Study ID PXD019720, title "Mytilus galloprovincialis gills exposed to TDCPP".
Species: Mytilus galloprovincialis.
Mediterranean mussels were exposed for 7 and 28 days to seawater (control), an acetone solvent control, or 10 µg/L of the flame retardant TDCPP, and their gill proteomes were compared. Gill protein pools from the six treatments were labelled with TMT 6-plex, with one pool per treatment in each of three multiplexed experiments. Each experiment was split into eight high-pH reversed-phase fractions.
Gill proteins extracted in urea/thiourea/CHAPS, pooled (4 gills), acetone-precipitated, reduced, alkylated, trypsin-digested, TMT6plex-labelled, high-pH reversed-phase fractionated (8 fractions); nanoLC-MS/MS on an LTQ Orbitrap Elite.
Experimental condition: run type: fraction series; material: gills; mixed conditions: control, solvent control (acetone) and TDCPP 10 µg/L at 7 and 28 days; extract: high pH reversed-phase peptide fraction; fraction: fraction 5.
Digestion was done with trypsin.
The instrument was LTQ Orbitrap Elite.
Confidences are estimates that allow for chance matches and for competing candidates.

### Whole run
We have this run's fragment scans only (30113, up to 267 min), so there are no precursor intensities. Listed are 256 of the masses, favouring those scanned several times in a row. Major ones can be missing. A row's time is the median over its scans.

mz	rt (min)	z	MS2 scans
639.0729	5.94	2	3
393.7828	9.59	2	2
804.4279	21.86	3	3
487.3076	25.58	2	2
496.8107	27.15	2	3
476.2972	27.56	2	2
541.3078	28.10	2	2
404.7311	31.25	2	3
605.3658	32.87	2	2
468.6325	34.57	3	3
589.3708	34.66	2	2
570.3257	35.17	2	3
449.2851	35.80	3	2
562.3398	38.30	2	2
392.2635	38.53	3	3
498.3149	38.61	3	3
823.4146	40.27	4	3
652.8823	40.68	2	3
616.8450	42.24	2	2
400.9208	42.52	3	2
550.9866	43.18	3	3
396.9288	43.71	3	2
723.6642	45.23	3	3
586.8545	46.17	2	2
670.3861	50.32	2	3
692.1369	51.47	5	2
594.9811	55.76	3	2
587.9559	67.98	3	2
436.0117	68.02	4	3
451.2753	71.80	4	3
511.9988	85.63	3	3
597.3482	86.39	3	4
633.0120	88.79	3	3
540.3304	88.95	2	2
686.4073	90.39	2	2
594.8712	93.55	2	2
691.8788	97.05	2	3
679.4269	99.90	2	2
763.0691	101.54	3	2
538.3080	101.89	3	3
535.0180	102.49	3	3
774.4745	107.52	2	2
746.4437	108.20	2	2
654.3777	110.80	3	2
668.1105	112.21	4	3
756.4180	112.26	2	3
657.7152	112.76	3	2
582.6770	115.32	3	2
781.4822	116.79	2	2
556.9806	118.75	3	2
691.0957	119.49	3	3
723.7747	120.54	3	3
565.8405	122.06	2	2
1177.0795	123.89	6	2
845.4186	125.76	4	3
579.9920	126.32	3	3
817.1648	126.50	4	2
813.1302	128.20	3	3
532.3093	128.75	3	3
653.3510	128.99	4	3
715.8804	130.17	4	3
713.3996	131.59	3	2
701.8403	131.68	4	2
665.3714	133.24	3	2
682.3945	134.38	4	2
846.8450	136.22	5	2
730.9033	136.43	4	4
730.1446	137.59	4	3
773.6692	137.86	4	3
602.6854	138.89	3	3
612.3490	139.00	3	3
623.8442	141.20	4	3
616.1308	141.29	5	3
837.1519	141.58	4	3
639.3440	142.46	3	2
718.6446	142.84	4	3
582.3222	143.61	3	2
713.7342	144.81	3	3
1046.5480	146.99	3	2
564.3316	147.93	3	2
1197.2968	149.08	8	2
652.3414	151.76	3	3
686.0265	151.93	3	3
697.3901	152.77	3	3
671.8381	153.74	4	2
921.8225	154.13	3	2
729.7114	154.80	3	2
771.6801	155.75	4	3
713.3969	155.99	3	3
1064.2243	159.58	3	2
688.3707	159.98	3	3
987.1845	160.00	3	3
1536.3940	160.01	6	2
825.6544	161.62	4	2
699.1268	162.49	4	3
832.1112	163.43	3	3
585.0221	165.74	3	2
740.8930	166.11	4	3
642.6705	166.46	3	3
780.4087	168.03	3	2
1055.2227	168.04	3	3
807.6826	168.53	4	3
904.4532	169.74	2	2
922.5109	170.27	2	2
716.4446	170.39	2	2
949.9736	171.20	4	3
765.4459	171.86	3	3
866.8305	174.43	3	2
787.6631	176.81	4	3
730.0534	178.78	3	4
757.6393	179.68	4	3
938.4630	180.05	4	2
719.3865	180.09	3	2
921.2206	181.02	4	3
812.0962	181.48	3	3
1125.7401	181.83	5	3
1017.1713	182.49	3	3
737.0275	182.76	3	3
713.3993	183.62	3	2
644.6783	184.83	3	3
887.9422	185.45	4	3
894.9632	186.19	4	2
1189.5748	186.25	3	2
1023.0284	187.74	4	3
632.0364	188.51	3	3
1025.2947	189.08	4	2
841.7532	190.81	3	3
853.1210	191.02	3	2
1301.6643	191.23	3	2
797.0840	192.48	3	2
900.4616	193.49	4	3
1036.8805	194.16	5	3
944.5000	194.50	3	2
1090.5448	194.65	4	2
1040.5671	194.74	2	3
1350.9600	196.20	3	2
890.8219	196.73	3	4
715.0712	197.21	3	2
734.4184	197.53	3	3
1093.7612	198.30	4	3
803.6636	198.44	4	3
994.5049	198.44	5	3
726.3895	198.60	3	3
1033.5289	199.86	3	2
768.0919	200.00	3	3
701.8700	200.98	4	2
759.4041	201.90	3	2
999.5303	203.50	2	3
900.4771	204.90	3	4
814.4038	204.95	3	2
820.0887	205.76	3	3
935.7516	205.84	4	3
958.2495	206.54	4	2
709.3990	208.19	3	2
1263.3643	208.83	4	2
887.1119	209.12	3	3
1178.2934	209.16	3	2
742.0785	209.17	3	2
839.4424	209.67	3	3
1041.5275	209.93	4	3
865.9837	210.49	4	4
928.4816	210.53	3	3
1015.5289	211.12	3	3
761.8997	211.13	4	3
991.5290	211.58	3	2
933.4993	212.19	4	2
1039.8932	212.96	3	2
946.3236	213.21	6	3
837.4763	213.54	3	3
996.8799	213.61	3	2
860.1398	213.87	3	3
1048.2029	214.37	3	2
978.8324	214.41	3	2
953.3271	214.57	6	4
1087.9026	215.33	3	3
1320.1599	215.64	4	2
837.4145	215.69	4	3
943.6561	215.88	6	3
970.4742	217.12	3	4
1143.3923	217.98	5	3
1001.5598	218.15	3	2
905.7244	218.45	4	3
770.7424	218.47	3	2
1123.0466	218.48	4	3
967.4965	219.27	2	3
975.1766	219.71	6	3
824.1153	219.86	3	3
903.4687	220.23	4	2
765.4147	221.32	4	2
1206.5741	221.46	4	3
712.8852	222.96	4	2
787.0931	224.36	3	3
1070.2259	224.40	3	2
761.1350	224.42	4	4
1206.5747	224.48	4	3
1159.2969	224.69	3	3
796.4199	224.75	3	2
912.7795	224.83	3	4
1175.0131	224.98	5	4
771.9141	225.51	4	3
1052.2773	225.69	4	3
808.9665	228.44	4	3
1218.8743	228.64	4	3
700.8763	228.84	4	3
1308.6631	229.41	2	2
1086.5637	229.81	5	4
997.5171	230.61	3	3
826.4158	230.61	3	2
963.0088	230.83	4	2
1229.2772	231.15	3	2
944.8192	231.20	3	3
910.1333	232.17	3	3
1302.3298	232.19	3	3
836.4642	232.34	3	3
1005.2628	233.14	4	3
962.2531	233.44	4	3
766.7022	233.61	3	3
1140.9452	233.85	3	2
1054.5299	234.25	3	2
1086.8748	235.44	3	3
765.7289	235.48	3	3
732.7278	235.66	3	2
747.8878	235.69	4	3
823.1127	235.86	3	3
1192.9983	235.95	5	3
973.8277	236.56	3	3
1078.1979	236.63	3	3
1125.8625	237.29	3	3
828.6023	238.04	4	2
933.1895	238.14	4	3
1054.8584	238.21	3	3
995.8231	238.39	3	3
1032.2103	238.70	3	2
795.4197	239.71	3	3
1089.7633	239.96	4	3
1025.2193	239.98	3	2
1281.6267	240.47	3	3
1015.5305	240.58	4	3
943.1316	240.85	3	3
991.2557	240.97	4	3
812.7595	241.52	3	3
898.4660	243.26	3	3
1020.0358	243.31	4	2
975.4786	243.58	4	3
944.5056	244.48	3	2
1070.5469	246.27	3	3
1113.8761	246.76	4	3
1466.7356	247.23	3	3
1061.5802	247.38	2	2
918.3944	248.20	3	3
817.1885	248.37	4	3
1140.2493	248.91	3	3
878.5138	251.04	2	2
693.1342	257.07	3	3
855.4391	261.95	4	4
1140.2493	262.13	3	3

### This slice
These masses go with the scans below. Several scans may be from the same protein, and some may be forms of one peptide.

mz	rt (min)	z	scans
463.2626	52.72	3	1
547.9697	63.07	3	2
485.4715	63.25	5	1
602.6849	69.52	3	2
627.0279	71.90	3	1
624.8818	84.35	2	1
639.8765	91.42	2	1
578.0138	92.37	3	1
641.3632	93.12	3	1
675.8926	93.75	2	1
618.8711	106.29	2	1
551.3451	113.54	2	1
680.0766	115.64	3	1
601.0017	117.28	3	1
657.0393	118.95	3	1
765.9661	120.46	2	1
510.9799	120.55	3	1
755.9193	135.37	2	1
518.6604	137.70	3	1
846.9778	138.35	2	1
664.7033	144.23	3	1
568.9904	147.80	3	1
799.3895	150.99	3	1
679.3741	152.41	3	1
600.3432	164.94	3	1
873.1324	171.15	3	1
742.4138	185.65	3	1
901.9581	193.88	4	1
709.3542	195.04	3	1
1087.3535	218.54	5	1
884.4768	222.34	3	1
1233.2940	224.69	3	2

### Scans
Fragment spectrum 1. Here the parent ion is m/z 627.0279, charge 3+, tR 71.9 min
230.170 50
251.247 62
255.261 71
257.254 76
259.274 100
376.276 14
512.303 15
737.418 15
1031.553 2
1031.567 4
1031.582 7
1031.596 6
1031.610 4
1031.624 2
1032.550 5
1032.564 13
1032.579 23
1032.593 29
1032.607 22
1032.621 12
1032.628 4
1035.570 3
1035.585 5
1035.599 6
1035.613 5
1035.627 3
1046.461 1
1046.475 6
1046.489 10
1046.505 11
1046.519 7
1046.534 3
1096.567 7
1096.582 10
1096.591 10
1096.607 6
Sequence: no confident match

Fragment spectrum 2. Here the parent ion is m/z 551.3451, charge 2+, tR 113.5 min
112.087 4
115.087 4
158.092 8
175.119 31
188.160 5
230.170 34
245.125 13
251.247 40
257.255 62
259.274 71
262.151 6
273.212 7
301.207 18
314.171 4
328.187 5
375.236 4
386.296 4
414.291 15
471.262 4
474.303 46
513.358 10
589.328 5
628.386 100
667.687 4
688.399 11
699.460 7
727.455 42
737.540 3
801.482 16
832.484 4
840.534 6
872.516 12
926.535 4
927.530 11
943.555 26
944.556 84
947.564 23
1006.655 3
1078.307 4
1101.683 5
Sequence: [TMT6plex]-AIVDVISR (confident, 99%)
Explained peaks: 175.119 [y1], 262.151 [y2], 375.236 [y3], 474.303 [y4], 589.328 [y5], 688.399 [y6], 801.482 [y7], 301.207 [b1], 414.291 [b2], 513.358 [b3], 628.386 [b4], 727.455 [b5], 840.534 [b6], 158.092 [y1-NH3], 245.125 [y2-NH3], 273.212 [a1], 386.296 [a2], 699.460 [a5], 1101.683 [precursor], 314.171 [VDV internal], 328.187 [IVD internal], 112.087 [imm(R-NH3)], 230.170 [cleaved tag]

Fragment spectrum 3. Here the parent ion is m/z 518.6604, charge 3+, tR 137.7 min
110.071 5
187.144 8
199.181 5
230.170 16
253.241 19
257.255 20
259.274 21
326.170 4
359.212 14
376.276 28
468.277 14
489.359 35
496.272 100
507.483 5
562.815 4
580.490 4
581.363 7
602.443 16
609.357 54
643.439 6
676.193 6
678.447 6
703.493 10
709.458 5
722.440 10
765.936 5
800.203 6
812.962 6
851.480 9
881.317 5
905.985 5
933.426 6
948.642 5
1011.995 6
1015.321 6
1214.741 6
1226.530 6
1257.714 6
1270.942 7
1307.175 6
Sequence: [TMT6plex]-EHLIETLLK[TMT6plex] (confident, 99%)
Explained peaks: 376.276 [y1], 489.359 [y2], 602.443 [y3], 703.493 [y4], 359.212 [b1], 496.272 [b2], 609.357 [b3], 722.440 [b4], 851.480 [b5], 468.277 [a2], 581.363 [a3], 110.071 [imm(H)], 230.170 [cleaved tag]

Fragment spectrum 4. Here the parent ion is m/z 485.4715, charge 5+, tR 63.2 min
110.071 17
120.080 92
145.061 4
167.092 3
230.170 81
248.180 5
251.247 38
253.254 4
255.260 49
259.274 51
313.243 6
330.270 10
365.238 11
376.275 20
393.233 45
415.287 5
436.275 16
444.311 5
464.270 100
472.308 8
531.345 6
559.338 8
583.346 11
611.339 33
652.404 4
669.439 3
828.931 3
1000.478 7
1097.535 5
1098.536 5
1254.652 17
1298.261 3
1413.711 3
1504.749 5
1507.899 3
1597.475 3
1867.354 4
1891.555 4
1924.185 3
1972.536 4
Sequence: [TMT6plex]-YAFSGGK[TMT6plex]PTEEEHRK[TMT6plex] (probable, 90%)
Explained peaks: 376.275 [y1], 669.439 [y3], 1254.652 [y8], 393.233 [b1], 464.270 [b2], 611.339 [b3], 652.404 [y3-NH3], 365.238 [a1], 436.275 [a2], 583.346 [a3], 145.061 [SG internal], 415.287 [GK[TMT6plex] internal], 472.308 [GGK[TMT6plex] internal], 559.338 [SGGK[TMT6plex] internal], 110.071 [imm(H)], 120.080 [imm(F)], 230.170 [cleaved tag]

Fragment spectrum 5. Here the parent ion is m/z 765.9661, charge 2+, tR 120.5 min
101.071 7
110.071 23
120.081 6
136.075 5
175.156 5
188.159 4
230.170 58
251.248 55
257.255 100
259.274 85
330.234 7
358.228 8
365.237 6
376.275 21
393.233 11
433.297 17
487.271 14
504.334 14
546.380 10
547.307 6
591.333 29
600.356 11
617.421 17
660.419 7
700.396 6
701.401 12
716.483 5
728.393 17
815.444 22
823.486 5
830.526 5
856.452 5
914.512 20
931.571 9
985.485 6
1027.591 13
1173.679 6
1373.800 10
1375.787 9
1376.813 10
Sequence: [TMT6plex]-QELTNVLQK[TMT6plex] (confident, 99%)
Explained peaks: 376.275 [y1], 504.334 [y2], 617.421 [y3], 716.483 [y4], 830.526 [y5], 931.571 [y6], 358.228 [b1], 487.271 [b2], 600.356 [b3], 701.401 [b4], 815.444 [b5], 914.512 [b6], 1027.591 [b7], 330.234 [a1], 101.071 [imm(Q)], 230.170 [cleaved tag]

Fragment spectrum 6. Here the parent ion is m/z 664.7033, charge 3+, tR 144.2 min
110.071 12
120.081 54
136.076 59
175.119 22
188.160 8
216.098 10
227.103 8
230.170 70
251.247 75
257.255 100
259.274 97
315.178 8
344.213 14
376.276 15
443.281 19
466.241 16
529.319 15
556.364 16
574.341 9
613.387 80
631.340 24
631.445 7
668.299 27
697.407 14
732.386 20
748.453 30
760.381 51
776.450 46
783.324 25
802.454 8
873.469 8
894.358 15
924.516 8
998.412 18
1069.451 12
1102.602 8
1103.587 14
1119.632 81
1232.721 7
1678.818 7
Sequence: [TMT6plex]-WTNEIPEFDVK[TMT6plex]R (probable, 90%)
Explained peaks: 175.119 [y1], 631.445 [y3], 1119.632 [y7], 1232.721 [y8], 631.340 [b3], 760.381 [b4], 873.469 [b5], 1102.602 [y7-NH3], 732.386 [a4], 120.081 [imm(F)], 230.170 [cleaved tag]

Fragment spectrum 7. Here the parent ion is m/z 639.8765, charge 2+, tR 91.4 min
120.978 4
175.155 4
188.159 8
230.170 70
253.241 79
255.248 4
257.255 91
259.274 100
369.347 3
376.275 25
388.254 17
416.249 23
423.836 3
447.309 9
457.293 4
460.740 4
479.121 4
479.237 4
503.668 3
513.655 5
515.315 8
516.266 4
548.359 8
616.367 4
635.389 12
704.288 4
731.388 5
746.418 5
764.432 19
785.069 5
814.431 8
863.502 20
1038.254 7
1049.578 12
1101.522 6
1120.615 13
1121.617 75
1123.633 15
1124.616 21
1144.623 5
Sequence: [TMT6plex]-WISDTAK[TMT6plex] (likely, 75%)
Explained peaks: 376.275 [y1], 447.309 [y2], 548.359 [y3], 863.502 [y6], 416.249 [b1], 616.367 [b3], 731.388 [b4], 814.431 [b5-H2O], 388.254 [a1], 230.170 [cleaved tag]

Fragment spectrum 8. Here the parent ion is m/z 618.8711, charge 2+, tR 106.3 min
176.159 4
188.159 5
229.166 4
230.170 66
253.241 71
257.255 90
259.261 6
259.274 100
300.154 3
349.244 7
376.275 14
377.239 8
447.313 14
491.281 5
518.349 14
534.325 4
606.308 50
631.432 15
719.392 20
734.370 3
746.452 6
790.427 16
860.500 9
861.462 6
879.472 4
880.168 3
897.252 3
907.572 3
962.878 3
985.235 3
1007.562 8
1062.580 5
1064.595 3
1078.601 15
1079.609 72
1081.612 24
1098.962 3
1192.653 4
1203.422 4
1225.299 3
Sequence: [TMT6plex]-FNDLAAK[TMT6plex] (confident, 99%)
Explained peaks: 376.275 [y1], 447.313 [y2], 518.349 [y3], 631.432 [y4], 746.452 [y5], 860.500 [y6], 377.239 [b1], 491.281 [b2], 606.308 [b3], 719.392 [b4], 790.427 [b5], 861.462 [b6], 349.244 [a1], 300.154 [DLA internal], 230.170 [cleaved tag]

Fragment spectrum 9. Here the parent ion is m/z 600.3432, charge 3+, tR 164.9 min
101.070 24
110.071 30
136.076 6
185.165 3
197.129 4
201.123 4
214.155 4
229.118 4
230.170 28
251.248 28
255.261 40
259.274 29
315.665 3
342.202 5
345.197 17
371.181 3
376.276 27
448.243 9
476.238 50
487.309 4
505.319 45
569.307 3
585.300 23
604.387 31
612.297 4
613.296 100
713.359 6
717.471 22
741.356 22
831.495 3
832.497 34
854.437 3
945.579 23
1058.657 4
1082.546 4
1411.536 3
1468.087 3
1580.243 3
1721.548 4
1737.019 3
Sequence: [TMT6plex]-DMHQILDLVEK[TMT6plex] (confident, 99%)
Explained peaks: 376.276 [y1], 505.319 [y2], 604.387 [y3], 717.471 [y4], 832.497 [y5], 945.579 [y6], 1058.657 [y7], 345.197 [b1], 476.238 [b2], 613.296 [b3], 741.356 [b4], 371.181 [b4++], 854.437 [b5], 1082.546 [b7], 487.309 [y2-H2O], 448.243 [a2], 585.300 [a3], 713.359 [a4], 201.123 [LD-CO internal], 229.118 [LD internal], 342.202 [ILD internal], 101.070 [imm(Q)], 110.071 [imm(H)], 230.170 [cleaved tag]

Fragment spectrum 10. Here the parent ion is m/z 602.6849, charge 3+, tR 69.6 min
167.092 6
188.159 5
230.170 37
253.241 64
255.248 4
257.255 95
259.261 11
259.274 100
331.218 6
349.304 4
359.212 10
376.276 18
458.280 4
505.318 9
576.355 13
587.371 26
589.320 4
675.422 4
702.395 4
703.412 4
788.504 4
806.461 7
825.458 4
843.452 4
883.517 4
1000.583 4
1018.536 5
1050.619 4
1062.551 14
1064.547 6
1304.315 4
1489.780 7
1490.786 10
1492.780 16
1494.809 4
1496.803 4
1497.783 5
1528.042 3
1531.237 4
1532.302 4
Sequence: [TMT6plex]-K[TMT6plex]SNPDMVAEK[TMT6plex] (probable, 90%)
Explained peaks: 376.276 [y1], 505.318 [y2], 576.355 [y3], 675.422 [y4], 806.461 [y5], 1018.536 [y7], 788.504 [b3], 1000.583 [b5], 230.170 [cleaved tag]

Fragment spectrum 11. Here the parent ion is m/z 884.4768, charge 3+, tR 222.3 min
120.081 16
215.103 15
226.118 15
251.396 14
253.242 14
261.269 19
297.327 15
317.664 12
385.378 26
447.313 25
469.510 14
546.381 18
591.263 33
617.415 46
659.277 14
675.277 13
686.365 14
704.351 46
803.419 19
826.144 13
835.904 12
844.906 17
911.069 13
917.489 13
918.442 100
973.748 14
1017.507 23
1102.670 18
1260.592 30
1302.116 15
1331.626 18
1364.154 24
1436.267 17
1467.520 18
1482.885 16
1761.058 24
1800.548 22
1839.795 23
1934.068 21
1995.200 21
Sequence: [TMT6plex]-DMDIVDVNEAFAPQFLAVAK[TMT6plex] (confident, 99%)
Explained peaks: 447.313 [y2], 546.381 [y3], 617.415 [y4], 1102.670 [y8], 591.263 [b3], 704.351 [b4], 803.419 [b5], 918.442 [b6], 1017.507 [b7], 1260.592 [b9], 1331.626 [b10], 215.103 [VD internal], 226.118 [PQ internal], 120.081 [imm(F)]

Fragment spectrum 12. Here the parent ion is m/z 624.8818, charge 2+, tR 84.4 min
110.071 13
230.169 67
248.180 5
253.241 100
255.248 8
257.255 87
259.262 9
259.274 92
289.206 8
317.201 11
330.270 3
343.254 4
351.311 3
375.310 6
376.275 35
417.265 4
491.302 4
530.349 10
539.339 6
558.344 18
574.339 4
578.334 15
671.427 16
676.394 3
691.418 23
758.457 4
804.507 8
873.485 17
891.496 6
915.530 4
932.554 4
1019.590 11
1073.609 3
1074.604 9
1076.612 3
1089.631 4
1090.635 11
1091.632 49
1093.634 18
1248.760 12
Sequence: [TMT6plex]-SQILSDK[TMT6plex] (confident, 99%)
Explained peaks: 376.275 [y1], 491.302 [y2], 578.334 [y3], 691.418 [y4], 804.507 [y5], 932.554 [y6], 317.201 [b1], 558.344 [b3], 671.427 [b4], 758.457 [b5], 873.485 [b6], 915.530 [y6-NH3], 289.206 [a1], 417.265 [a2], 530.349 [a3], 1248.760 [precursor], 230.169 [cleaved tag]

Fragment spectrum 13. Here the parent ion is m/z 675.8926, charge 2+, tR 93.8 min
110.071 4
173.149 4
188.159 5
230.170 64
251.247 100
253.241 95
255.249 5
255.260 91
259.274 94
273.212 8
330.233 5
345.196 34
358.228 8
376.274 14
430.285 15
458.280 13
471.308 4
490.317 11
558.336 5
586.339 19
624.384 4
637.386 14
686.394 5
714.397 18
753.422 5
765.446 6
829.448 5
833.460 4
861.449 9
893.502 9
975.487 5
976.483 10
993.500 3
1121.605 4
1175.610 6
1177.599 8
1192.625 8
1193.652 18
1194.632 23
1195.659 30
Sequence: no confident match

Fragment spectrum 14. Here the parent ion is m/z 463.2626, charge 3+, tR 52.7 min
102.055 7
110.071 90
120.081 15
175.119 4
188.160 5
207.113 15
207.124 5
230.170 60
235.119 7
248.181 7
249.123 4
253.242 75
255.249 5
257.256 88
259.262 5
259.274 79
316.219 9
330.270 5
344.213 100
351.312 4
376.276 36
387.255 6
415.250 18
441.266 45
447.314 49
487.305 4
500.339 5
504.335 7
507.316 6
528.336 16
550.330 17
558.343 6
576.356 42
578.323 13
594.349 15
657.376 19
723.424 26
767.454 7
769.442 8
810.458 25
Sequence: [TMT6plex]-NPHSFEAK[TMT6plex] (confident, 99%)
Explained peaks: 376.276 [y1], 447.314 [y2], 576.356 [y3], 723.424 [y4], 810.458 [y5], 344.213 [b1], 441.266 [b2], 578.323 [b3], 558.343 [y3-H2O], 316.219 [a1], 550.330 [a3], 207.124 [PH-CO internal], 235.119 [PH internal], 102.055 [imm(E)], 110.071 [imm(H)], 120.081 [imm(F)], 230.170 [cleaved tag]

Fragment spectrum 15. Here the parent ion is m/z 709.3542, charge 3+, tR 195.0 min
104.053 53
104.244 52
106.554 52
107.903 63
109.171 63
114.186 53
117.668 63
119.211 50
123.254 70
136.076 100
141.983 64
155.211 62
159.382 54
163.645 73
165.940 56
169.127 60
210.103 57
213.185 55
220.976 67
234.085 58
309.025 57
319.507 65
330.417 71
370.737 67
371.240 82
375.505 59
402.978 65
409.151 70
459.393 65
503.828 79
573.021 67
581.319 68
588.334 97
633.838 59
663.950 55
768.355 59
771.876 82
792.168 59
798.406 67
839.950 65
Sequence: unassigned

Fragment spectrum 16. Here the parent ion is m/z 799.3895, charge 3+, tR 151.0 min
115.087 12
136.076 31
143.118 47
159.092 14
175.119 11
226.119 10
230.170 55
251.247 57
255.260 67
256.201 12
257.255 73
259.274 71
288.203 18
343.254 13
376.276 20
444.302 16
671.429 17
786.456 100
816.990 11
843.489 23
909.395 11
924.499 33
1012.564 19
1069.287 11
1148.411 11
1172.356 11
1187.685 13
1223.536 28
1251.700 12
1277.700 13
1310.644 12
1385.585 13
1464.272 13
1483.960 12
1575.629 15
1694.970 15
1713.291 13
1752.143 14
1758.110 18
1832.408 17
Sequence: [TMT6plex]-LTINDPQYANQC[Carbamidomethyl]YYFTR (probable, 90%)
Explained peaks: 175.119 [y1], 909.395 [y6], 1385.585 [y10], 343.254 [b1], 444.302 [b2], 671.429 [b4], 786.456 [b5], 136.076 [imm(Y)], 230.170 [cleaved tag]

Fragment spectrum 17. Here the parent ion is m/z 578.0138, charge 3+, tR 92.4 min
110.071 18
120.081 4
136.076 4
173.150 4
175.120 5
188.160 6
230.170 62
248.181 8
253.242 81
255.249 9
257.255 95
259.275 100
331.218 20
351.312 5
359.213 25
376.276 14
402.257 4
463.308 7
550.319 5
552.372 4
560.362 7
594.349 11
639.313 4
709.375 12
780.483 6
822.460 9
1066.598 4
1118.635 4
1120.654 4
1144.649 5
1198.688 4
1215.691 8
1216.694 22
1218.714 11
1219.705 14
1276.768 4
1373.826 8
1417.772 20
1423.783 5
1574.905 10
Sequence: [TMT6plex]-EPPK[TMT6plex]IDMSK[TMT6plex] (confident, 99%)
Explained peaks: 376.276 [y1], 463.308 [y2], 594.349 [y3], 709.375 [y4], 822.460 [y5], 1276.768 [y7], 1373.826 [y8], 359.213 [b1], 331.218 [a1], 230.170 [cleaved tag]

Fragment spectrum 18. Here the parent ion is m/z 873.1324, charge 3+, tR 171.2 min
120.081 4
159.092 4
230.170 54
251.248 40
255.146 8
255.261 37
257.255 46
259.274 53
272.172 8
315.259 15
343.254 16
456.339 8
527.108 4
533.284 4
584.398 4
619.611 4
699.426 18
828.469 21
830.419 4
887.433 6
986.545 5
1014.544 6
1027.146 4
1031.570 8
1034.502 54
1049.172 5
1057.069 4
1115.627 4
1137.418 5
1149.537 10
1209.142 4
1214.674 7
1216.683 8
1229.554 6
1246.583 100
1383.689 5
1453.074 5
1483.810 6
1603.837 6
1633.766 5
Sequence: [TMT6plex]-ILQDEWK[TMT6plex]PDFGPAEFNPR (confident, 99%)
Explained peaks: 272.172 [y2], 533.284 [y4], 830.419 [y7], 887.433 [y8], 1034.502 [y9], 1149.537 [y10], 1246.583 [y11], 1603.837 [y12], 343.254 [b1], 456.339 [b2], 584.398 [b3], 699.426 [b4], 828.469 [b5], 1014.544 [b6], 255.146 [y2-NH3], 1229.554 [y11-NH3], 315.259 [a1], 120.081 [imm(F)], 159.092 [imm(W)], 230.170 [cleaved tag]

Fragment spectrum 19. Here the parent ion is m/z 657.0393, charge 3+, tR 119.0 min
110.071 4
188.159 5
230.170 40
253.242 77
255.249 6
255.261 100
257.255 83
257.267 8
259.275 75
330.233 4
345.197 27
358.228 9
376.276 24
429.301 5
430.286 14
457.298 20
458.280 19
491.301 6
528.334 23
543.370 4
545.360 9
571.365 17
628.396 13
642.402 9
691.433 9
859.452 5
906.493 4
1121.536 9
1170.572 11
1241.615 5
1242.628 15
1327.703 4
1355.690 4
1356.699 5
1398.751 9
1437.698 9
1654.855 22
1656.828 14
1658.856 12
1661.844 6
Sequence: [TMT6plex]-DIIAC[Carbamidomethyl]GFDK[TMT6plex]DK[TMT6plex] (confident, 99%)
Explained peaks: 376.276 [y1], 491.301 [y2], 1327.703 [y7], 1398.751 [y8], 345.197 [b1], 458.280 [b2], 571.365 [b3], 642.402 [b4], 859.452 [b6], 430.286 [a2], 543.370 [a3], 230.170 [cleaved tag]

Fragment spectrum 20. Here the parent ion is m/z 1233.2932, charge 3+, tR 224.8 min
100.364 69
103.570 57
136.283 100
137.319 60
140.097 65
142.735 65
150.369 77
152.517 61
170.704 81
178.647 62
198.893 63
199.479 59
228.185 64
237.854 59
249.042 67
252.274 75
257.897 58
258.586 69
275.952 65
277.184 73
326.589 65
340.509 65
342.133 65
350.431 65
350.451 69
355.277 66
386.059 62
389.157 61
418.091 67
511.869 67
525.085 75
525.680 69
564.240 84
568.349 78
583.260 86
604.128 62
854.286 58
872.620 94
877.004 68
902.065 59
Sequence: not identified

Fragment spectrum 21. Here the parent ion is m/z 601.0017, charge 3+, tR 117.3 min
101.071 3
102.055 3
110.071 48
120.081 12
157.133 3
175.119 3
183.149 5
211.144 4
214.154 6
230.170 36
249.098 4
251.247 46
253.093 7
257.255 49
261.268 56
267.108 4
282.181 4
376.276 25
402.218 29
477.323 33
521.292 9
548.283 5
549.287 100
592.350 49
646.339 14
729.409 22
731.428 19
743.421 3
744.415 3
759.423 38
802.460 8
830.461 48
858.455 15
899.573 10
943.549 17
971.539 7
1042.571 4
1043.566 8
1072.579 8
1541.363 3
Sequence: [TMT6plex]-GDFPIALEHDTK[TMT6plex] (confident, 99%)
Explained peaks: 376.276 [y1], 477.323 [y2], 592.350 [y3], 729.409 [y4], 858.455 [y5], 971.539 [y6], 1042.571 [y7], 402.218 [b2], 549.287 [b3], 646.339 [b4], 759.423 [b5], 830.461 [b6], 943.549 [b7], 1072.579 [b8], 521.292 [a3], 731.428 [a5], 802.460 [a6], 183.149 [PI-CO internal], 211.144 [PI internal], 249.098 [EH-H2O internal], 253.093 [HD internal], 267.108 [EH internal], 282.181 [PIA internal], 102.055 [imm(E)], 110.071 [imm(H)], 120.081 [imm(F)], 230.170 [cleaved tag]

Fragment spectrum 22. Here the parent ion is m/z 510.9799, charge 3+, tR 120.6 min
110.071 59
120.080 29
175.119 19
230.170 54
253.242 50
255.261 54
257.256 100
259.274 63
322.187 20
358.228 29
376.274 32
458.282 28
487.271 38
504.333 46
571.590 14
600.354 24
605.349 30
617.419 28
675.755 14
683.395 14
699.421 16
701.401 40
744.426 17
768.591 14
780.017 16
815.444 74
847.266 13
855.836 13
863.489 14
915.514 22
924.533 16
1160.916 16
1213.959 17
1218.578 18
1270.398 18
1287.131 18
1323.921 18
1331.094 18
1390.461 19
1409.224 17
Same neutral mass as scan 5, at another charge and at about the same time. Shared peaks include scan 5's b1, b2, b3, b4, b5, y1, y2 and y3.
Sequence: [TMT6plex]-QELTNVLQK[TMT6plex] (confident, 99%)
Explained peaks: 376.274 [y1], 504.333 [y2], 617.419 [y3], 358.228 [b1], 487.271 [b2], 600.354 [b3], 701.401 [b4], 815.444 [b5], 683.395 [b4-H2O], 230.170 [cleaved tag]

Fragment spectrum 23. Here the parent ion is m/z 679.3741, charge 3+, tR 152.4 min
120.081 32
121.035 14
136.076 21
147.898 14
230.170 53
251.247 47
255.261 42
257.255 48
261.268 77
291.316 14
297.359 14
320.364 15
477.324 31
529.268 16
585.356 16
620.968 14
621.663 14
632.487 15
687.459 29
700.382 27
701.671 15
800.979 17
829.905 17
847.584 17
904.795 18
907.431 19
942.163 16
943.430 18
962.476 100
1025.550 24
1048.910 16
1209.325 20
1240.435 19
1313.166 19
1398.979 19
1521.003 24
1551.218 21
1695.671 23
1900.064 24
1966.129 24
Sequence: [TMT6plex]-NLQDFDVSSNPLTK[TMT6plex] (probable, 90%)
Explained peaks: 477.324 [y2], 687.459 [y4], 585.356 [b3], 700.382 [b4], 962.476 [b6], 120.081 [imm(F)], 230.170 [cleaved tag]

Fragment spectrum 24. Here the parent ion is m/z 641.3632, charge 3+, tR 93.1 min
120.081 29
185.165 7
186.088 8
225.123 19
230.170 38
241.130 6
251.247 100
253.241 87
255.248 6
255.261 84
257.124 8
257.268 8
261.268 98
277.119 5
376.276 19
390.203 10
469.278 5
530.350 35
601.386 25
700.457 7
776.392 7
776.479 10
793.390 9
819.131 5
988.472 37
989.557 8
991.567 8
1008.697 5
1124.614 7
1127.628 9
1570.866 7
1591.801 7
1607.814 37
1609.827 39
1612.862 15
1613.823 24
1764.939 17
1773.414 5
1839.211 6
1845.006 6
Sequence: [Acetyl]-SLFETRPDNSK[TMT6plex]K[TMT6plex] (probable, 90%)
Explained peaks: 376.276 [y1], 390.203 [b3], 776.392 [b6], 988.472 [b8], 225.123 [b2-H2O], 120.081 [imm(F)], 230.170 [cleaved tag]

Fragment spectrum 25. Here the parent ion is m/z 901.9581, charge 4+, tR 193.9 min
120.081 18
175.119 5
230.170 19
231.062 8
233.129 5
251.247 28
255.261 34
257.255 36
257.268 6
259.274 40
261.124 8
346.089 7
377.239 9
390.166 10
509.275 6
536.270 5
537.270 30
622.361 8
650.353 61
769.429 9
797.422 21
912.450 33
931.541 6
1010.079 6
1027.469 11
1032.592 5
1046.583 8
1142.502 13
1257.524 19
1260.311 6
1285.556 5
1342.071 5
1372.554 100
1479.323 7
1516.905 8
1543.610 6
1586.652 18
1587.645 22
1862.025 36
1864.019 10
Sequence: [TMT6plex]-FC[Carbamidomethyl]LFDDDDDVDPYEILK[TMT6plex]QEEQK[TMT6plex]R (confident, 99%)
Explained peaks: 175.119 [y1], 1046.583 [y6], 1010.079 [y12++], 377.239 [b1], 537.270 [b2], 650.353 [b3], 797.422 [b4], 912.450 [b5], 1027.469 [b6], 1142.502 [b7], 1257.524 [b8], 1372.554 [b9], 1586.652 [b11], 509.275 [a2], 622.361 [a3], 769.429 [a4], 231.062 [DD internal], 233.129 [PY-CO internal], 261.124 [PY internal], 346.089 [DDD internal], 390.166 [PYE internal], 120.081 [imm(F)], 230.170 [cleaved tag], 1587.645 [b11 M+1]

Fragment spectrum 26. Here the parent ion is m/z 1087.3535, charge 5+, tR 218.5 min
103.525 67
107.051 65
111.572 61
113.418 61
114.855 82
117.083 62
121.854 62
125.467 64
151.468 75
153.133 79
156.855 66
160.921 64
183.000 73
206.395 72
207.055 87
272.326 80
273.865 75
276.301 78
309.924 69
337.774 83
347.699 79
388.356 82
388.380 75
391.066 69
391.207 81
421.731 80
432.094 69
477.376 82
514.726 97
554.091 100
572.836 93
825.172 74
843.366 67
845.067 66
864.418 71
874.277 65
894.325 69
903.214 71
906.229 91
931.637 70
Sequence: unknown

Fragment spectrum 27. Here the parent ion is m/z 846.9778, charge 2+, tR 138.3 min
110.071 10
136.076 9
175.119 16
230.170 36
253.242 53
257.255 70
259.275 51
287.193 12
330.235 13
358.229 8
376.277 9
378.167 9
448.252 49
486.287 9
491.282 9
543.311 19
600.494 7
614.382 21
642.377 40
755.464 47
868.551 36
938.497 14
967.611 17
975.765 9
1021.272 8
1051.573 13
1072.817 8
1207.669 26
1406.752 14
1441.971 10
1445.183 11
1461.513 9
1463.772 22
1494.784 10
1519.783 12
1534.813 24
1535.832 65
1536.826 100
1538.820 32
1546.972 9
Sequence: [TMT6plex]-GAQGVILVYDVSSR (confident, 99%)
Explained peaks: 175.119 [y1], 448.252 [y4], 938.497 [y8], 1051.573 [y9], 1207.669 [y11], 1406.752 [y13], 287.193 [b1], 358.229 [b2], 486.287 [b3], 543.311 [b4], 642.377 [b5], 755.464 [b6], 868.551 [b7], 967.611 [b8], 330.235 [a2], 614.382 [a5], 378.167 [VYD internal], 136.076 [imm(Y)], 230.170 [cleaved tag]

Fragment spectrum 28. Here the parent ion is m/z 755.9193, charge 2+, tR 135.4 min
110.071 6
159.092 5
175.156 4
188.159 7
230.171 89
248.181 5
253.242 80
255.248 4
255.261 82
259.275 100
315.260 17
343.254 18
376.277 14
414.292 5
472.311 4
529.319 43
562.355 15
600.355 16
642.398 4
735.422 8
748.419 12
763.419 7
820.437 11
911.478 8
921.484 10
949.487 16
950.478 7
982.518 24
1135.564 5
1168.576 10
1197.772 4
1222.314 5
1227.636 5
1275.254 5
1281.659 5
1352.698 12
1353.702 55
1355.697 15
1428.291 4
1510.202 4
Sequence: [TMT6plex]-LADAYGEWK[TMT6plex] (confident, 99%)
Explained peaks: 376.277 [y1], 562.355 [y2], 748.419 [y4], 911.478 [y5], 982.518 [y6], 1168.576 [y8], 343.254 [b1], 414.292 [b2], 529.319 [b3], 600.355 [b4], 763.419 [b5], 820.437 [b6], 949.487 [b7], 1135.564 [b8], 315.260 [a1], 735.422 [a5], 921.484 [a7], 159.092 [imm(W)], 230.171 [cleaved tag]

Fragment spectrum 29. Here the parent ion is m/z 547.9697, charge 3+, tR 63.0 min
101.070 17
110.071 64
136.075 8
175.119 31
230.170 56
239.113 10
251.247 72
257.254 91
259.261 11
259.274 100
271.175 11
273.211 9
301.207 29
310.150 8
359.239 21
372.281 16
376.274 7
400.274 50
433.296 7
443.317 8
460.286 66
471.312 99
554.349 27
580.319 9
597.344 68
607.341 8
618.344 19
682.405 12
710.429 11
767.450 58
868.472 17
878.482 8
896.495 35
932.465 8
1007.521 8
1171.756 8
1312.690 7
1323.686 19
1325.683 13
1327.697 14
Sequence: [TMT6plex]-AVAM[Oxidation]QEGLHTAIR (confident, 99%)
Explained peaks: 175.119 [y1], 359.239 [y3], 460.286 [y4], 597.344 [y5], 710.429 [y6], 767.450 [y7], 896.495 [y8], 301.207 [b1], 400.274 [b2], 471.312 [b3], 618.344 [b4], 932.465 [b7], 271.175 [y2-NH3], 580.319 [y5-NH3], 878.482 [y8-H2O], 1007.521 [y9-NH3], 1323.686 [y12-H2O], 554.349 [b4-CH4SO], 682.405 [b5-CH4SO], 868.472 [b7-CH4SO], 273.211 [a1], 372.281 [a2], 443.317 [a3], 239.113 [HT internal], 310.150 [HTA internal], 101.070 [imm(Q)], 110.071 [imm(H)], 230.170 [cleaved tag]

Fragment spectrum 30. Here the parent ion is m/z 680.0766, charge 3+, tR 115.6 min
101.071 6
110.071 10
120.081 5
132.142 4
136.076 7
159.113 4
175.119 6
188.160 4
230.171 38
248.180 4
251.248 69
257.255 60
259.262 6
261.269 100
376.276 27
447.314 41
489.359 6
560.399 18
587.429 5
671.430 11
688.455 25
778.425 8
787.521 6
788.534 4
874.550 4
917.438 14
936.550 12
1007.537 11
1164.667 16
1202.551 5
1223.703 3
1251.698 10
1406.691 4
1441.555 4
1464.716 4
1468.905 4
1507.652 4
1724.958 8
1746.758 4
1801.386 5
Sequence: [TMT6plex]-K[TMT6plex]YADIDSVQIAK[TMT6plex] (confident, 99%)
Explained peaks: 376.276 [y1], 447.314 [y2], 560.399 [y3], 688.455 [y4], 787.521 [y5], 874.550 [y6], 587.429 [b1], 936.550 [b4], 1164.667 [b6], 1251.698 [b7], 671.430 [y4-NH3], 1223.703 [a7], 101.071 [imm(Q)], 136.076 [imm(Y)], 230.171 [cleaved tag]

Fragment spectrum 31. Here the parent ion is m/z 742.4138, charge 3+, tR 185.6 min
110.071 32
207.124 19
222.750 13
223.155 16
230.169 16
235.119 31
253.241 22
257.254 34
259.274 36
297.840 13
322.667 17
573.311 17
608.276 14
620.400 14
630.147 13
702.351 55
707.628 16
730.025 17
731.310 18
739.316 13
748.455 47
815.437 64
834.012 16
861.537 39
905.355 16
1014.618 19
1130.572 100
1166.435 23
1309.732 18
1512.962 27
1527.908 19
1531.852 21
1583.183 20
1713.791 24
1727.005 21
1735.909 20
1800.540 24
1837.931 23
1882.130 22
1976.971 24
Sequence: [TMT6plex]-DLDEILSDPHIGALMK[TMT6plex] (probable, 90%)
Explained peaks: 620.400 [y3], 748.455 [y5], 861.537 [y6], 573.311 [b3], 702.351 [b4], 815.437 [b5], 1130.572 [b8], 110.071 [imm(H)], 230.169 [cleaved tag]

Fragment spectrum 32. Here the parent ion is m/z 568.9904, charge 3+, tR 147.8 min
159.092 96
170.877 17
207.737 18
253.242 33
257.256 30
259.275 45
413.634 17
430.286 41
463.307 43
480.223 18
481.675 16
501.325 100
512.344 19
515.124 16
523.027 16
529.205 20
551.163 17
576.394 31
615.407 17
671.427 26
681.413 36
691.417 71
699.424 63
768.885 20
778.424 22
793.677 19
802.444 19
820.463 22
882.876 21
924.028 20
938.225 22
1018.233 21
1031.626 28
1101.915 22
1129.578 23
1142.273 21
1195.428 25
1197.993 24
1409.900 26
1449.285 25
Sequence: [TMT6plex]-SLAPTWEDLSK[TMT6plex] (confident, 99%)
Explained peaks: 463.307 [y2], 576.394 [y3], 691.417 [y4], 820.463 [y5], 430.286 [b2], 501.325 [b3], 699.424 [b5], 1129.578 [b8], 802.444 [y5-H2O], 681.413 [b5-H2O], 671.427 [a5], 159.092 [imm(W)]

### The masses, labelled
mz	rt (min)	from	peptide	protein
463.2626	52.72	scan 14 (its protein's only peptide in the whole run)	[TMT6plex]-NPHSFEAK[TMT6plex]	Nucleobindin (A0A8B6D388) (rests on one peptide)
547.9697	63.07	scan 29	[TMT6plex]-AVAM[Oxidation]QEGLHTAIR	Formimidoyltransferase-cyclodeaminase (A0A8B6BG81)
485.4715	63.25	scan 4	[TMT6plex]-YAFSGGK[TMT6plex]PTEEEHRK[TMT6plex]	Tryptophan--tRNA ligase, cytoplasmic (A0A8B6CDT5)
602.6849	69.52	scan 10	[TMT6plex]-K[TMT6plex]SNPDMVAEK[TMT6plex]	PH domain-containing protein (A0A8B6BZI0)
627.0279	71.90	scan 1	unknown	-
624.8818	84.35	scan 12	[TMT6plex]-SQILSDK[TMT6plex]	VWFA domain-containing protein (A0A8B6FVB6)
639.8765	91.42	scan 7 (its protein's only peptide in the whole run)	[TMT6plex]-WISDTAK[TMT6plex] (uncertain)	Uncharacterized protein (A0A8B6C3U8), if the peptide is right (rests on one peptide)
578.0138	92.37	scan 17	[TMT6plex]-EPPK[TMT6plex]IDMSK[TMT6plex]	LDLR chaperone MESD (A0A8B6DAX4)
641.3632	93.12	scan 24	[Acetyl]-SLFETRPDNSK[TMT6plex]K[TMT6plex]	Uncharacterized protein (A0A8B6ES13)
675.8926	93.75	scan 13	unknown	-
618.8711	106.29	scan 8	[TMT6plex]-FNDLAAK[TMT6plex]	High mobility group protein B1 (A0A8B6BX65)
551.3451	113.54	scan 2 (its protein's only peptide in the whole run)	[TMT6plex]-AIVDVISR	Annexin (A0A8B6HK48) (rests on one peptide)
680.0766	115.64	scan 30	[TMT6plex]-K[TMT6plex]YADIDSVQIAK[TMT6plex]	a variant or close relative of Thioredoxin domain-containing protein 5 (A0A8B6BT38)
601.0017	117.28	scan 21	[TMT6plex]-GDFPIALEHDTK[TMT6plex]	Uncharacterized protein (A0A8B6ES13)
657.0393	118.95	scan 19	[TMT6plex]-DIIAC[Carbamidomethyl]GFDK[TMT6plex]DK[TMT6plex]	Tryptophan--tRNA ligase, cytoplasmic (A0A8B6CDT5)
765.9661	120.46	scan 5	[TMT6plex]-QELTNVLQK[TMT6plex]	Tryptophan--tRNA ligase, cytoplasmic (A0A8B6CDT5)
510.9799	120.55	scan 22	[TMT6plex]-QELTNVLQK[TMT6plex]	Tryptophan--tRNA ligase, cytoplasmic (A0A8B6CDT5)
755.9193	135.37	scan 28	[TMT6plex]-LADAYGEWK[TMT6plex]	VWFA domain-containing protein (A0A8B6FVB6)
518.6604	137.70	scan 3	[TMT6plex]-EHLIETLLK[TMT6plex]	VWFA domain-containing protein (A0A8B6FVB6)
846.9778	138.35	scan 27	[TMT6plex]-GAQGVILVYDVSSR	small monomeric GTPase (A0A8B6C036)
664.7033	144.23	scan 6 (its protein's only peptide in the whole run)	[TMT6plex]-WTNEIPEFDVK[TMT6plex]R	Selenoprotein N (A0A8B6GKX8) (rests on one peptide)
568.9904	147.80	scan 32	[TMT6plex]-SLAPTWEDLSK[TMT6plex]	Thioredoxin domain-containing protein 5 (A0A8B6BT38)
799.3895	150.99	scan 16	[TMT6plex]-LTINDPQYANQC[Carbamidomethyl]YYFTR	PH domain-containing protein (A0A8B6BZI0)
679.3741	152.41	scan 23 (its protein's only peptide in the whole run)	[TMT6plex]-NLQDFDVSSNPLTK[TMT6plex]	Protein scribble (A0A8B6BT87) (rests on one peptide)
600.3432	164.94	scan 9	[TMT6plex]-DMHQILDLVEK[TMT6plex]	Tryptophan--tRNA ligase, cytoplasmic (A0A8B6CDT5)
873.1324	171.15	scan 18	[TMT6plex]-ILQDEWK[TMT6plex]PDFGPAEFNPR	Formimidoyltransferase-cyclodeaminase (A0A8B6BG81)
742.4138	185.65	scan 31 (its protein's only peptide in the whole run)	[TMT6plex]-DLDEILSDPHIGALMK[TMT6plex]	MAGUK p55 subfamily member 6 (A0A8B6DCW7) (rests on one peptide)
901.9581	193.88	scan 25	[TMT6plex]-FC[Carbamidomethyl]LFDDDDDVDPYEILK[TMT6plex]QEEQK[TMT6plex]R	Plasminogen activator inhibitor 1 RNA-binding protein (A0A8B6ER32)
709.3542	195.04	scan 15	unknown	-
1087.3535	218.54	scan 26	unknown	-
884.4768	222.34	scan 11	[TMT6plex]-DMDIVDVNEAFAPQFLAVAK[TMT6plex]	Acetyl-CoA acyltransferase 2 (A0A8B6C5G7)
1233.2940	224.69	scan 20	unknown	-

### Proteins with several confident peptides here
- Scans 3, 12 and 28: 3 peptides of VWFA domain-containing protein (MGAL_10B079265, A0A8B6FVB6). These scans cover residues 42-50, 332-338 and 663-671 of its 1072 residues.
- Scans 4, 5, 9, 19 and 22: 4 peptides of Tryptophan--tRNA ligase, cytoplasmic (MGAL_10B021588, A0A8B6CDT5). These scans cover residues 83-93, 162-172, 316-330 and 373-381 of its 411 residues.
- Scans 10 and 16: 2 peptides of PH domain-containing protein (MGAL_10B044939, A0A8B6BZI0). These scans cover residues 219-235 and 465-474 of its 710 residues.
- Scans 18 and 29: 2 peptides of Formimidoyltransferase-cyclodeaminase (MGAL_10B006279, A0A8B6BG81). These scans cover residues 153-170 and 476-488 of its 580 residues.
- Scans 21 and 24: 2 peptides of Uncharacterized protein (MGAL_10B018108, A0A8B6ES13). These scans cover residues 2-13 and 74-85 of its 252 residues.
- Scans 30 and 32: 2 peptides of Thioredoxin domain-containing protein 5 (MGAL_10B041593, A0A8B6BT38) or of its close relatives.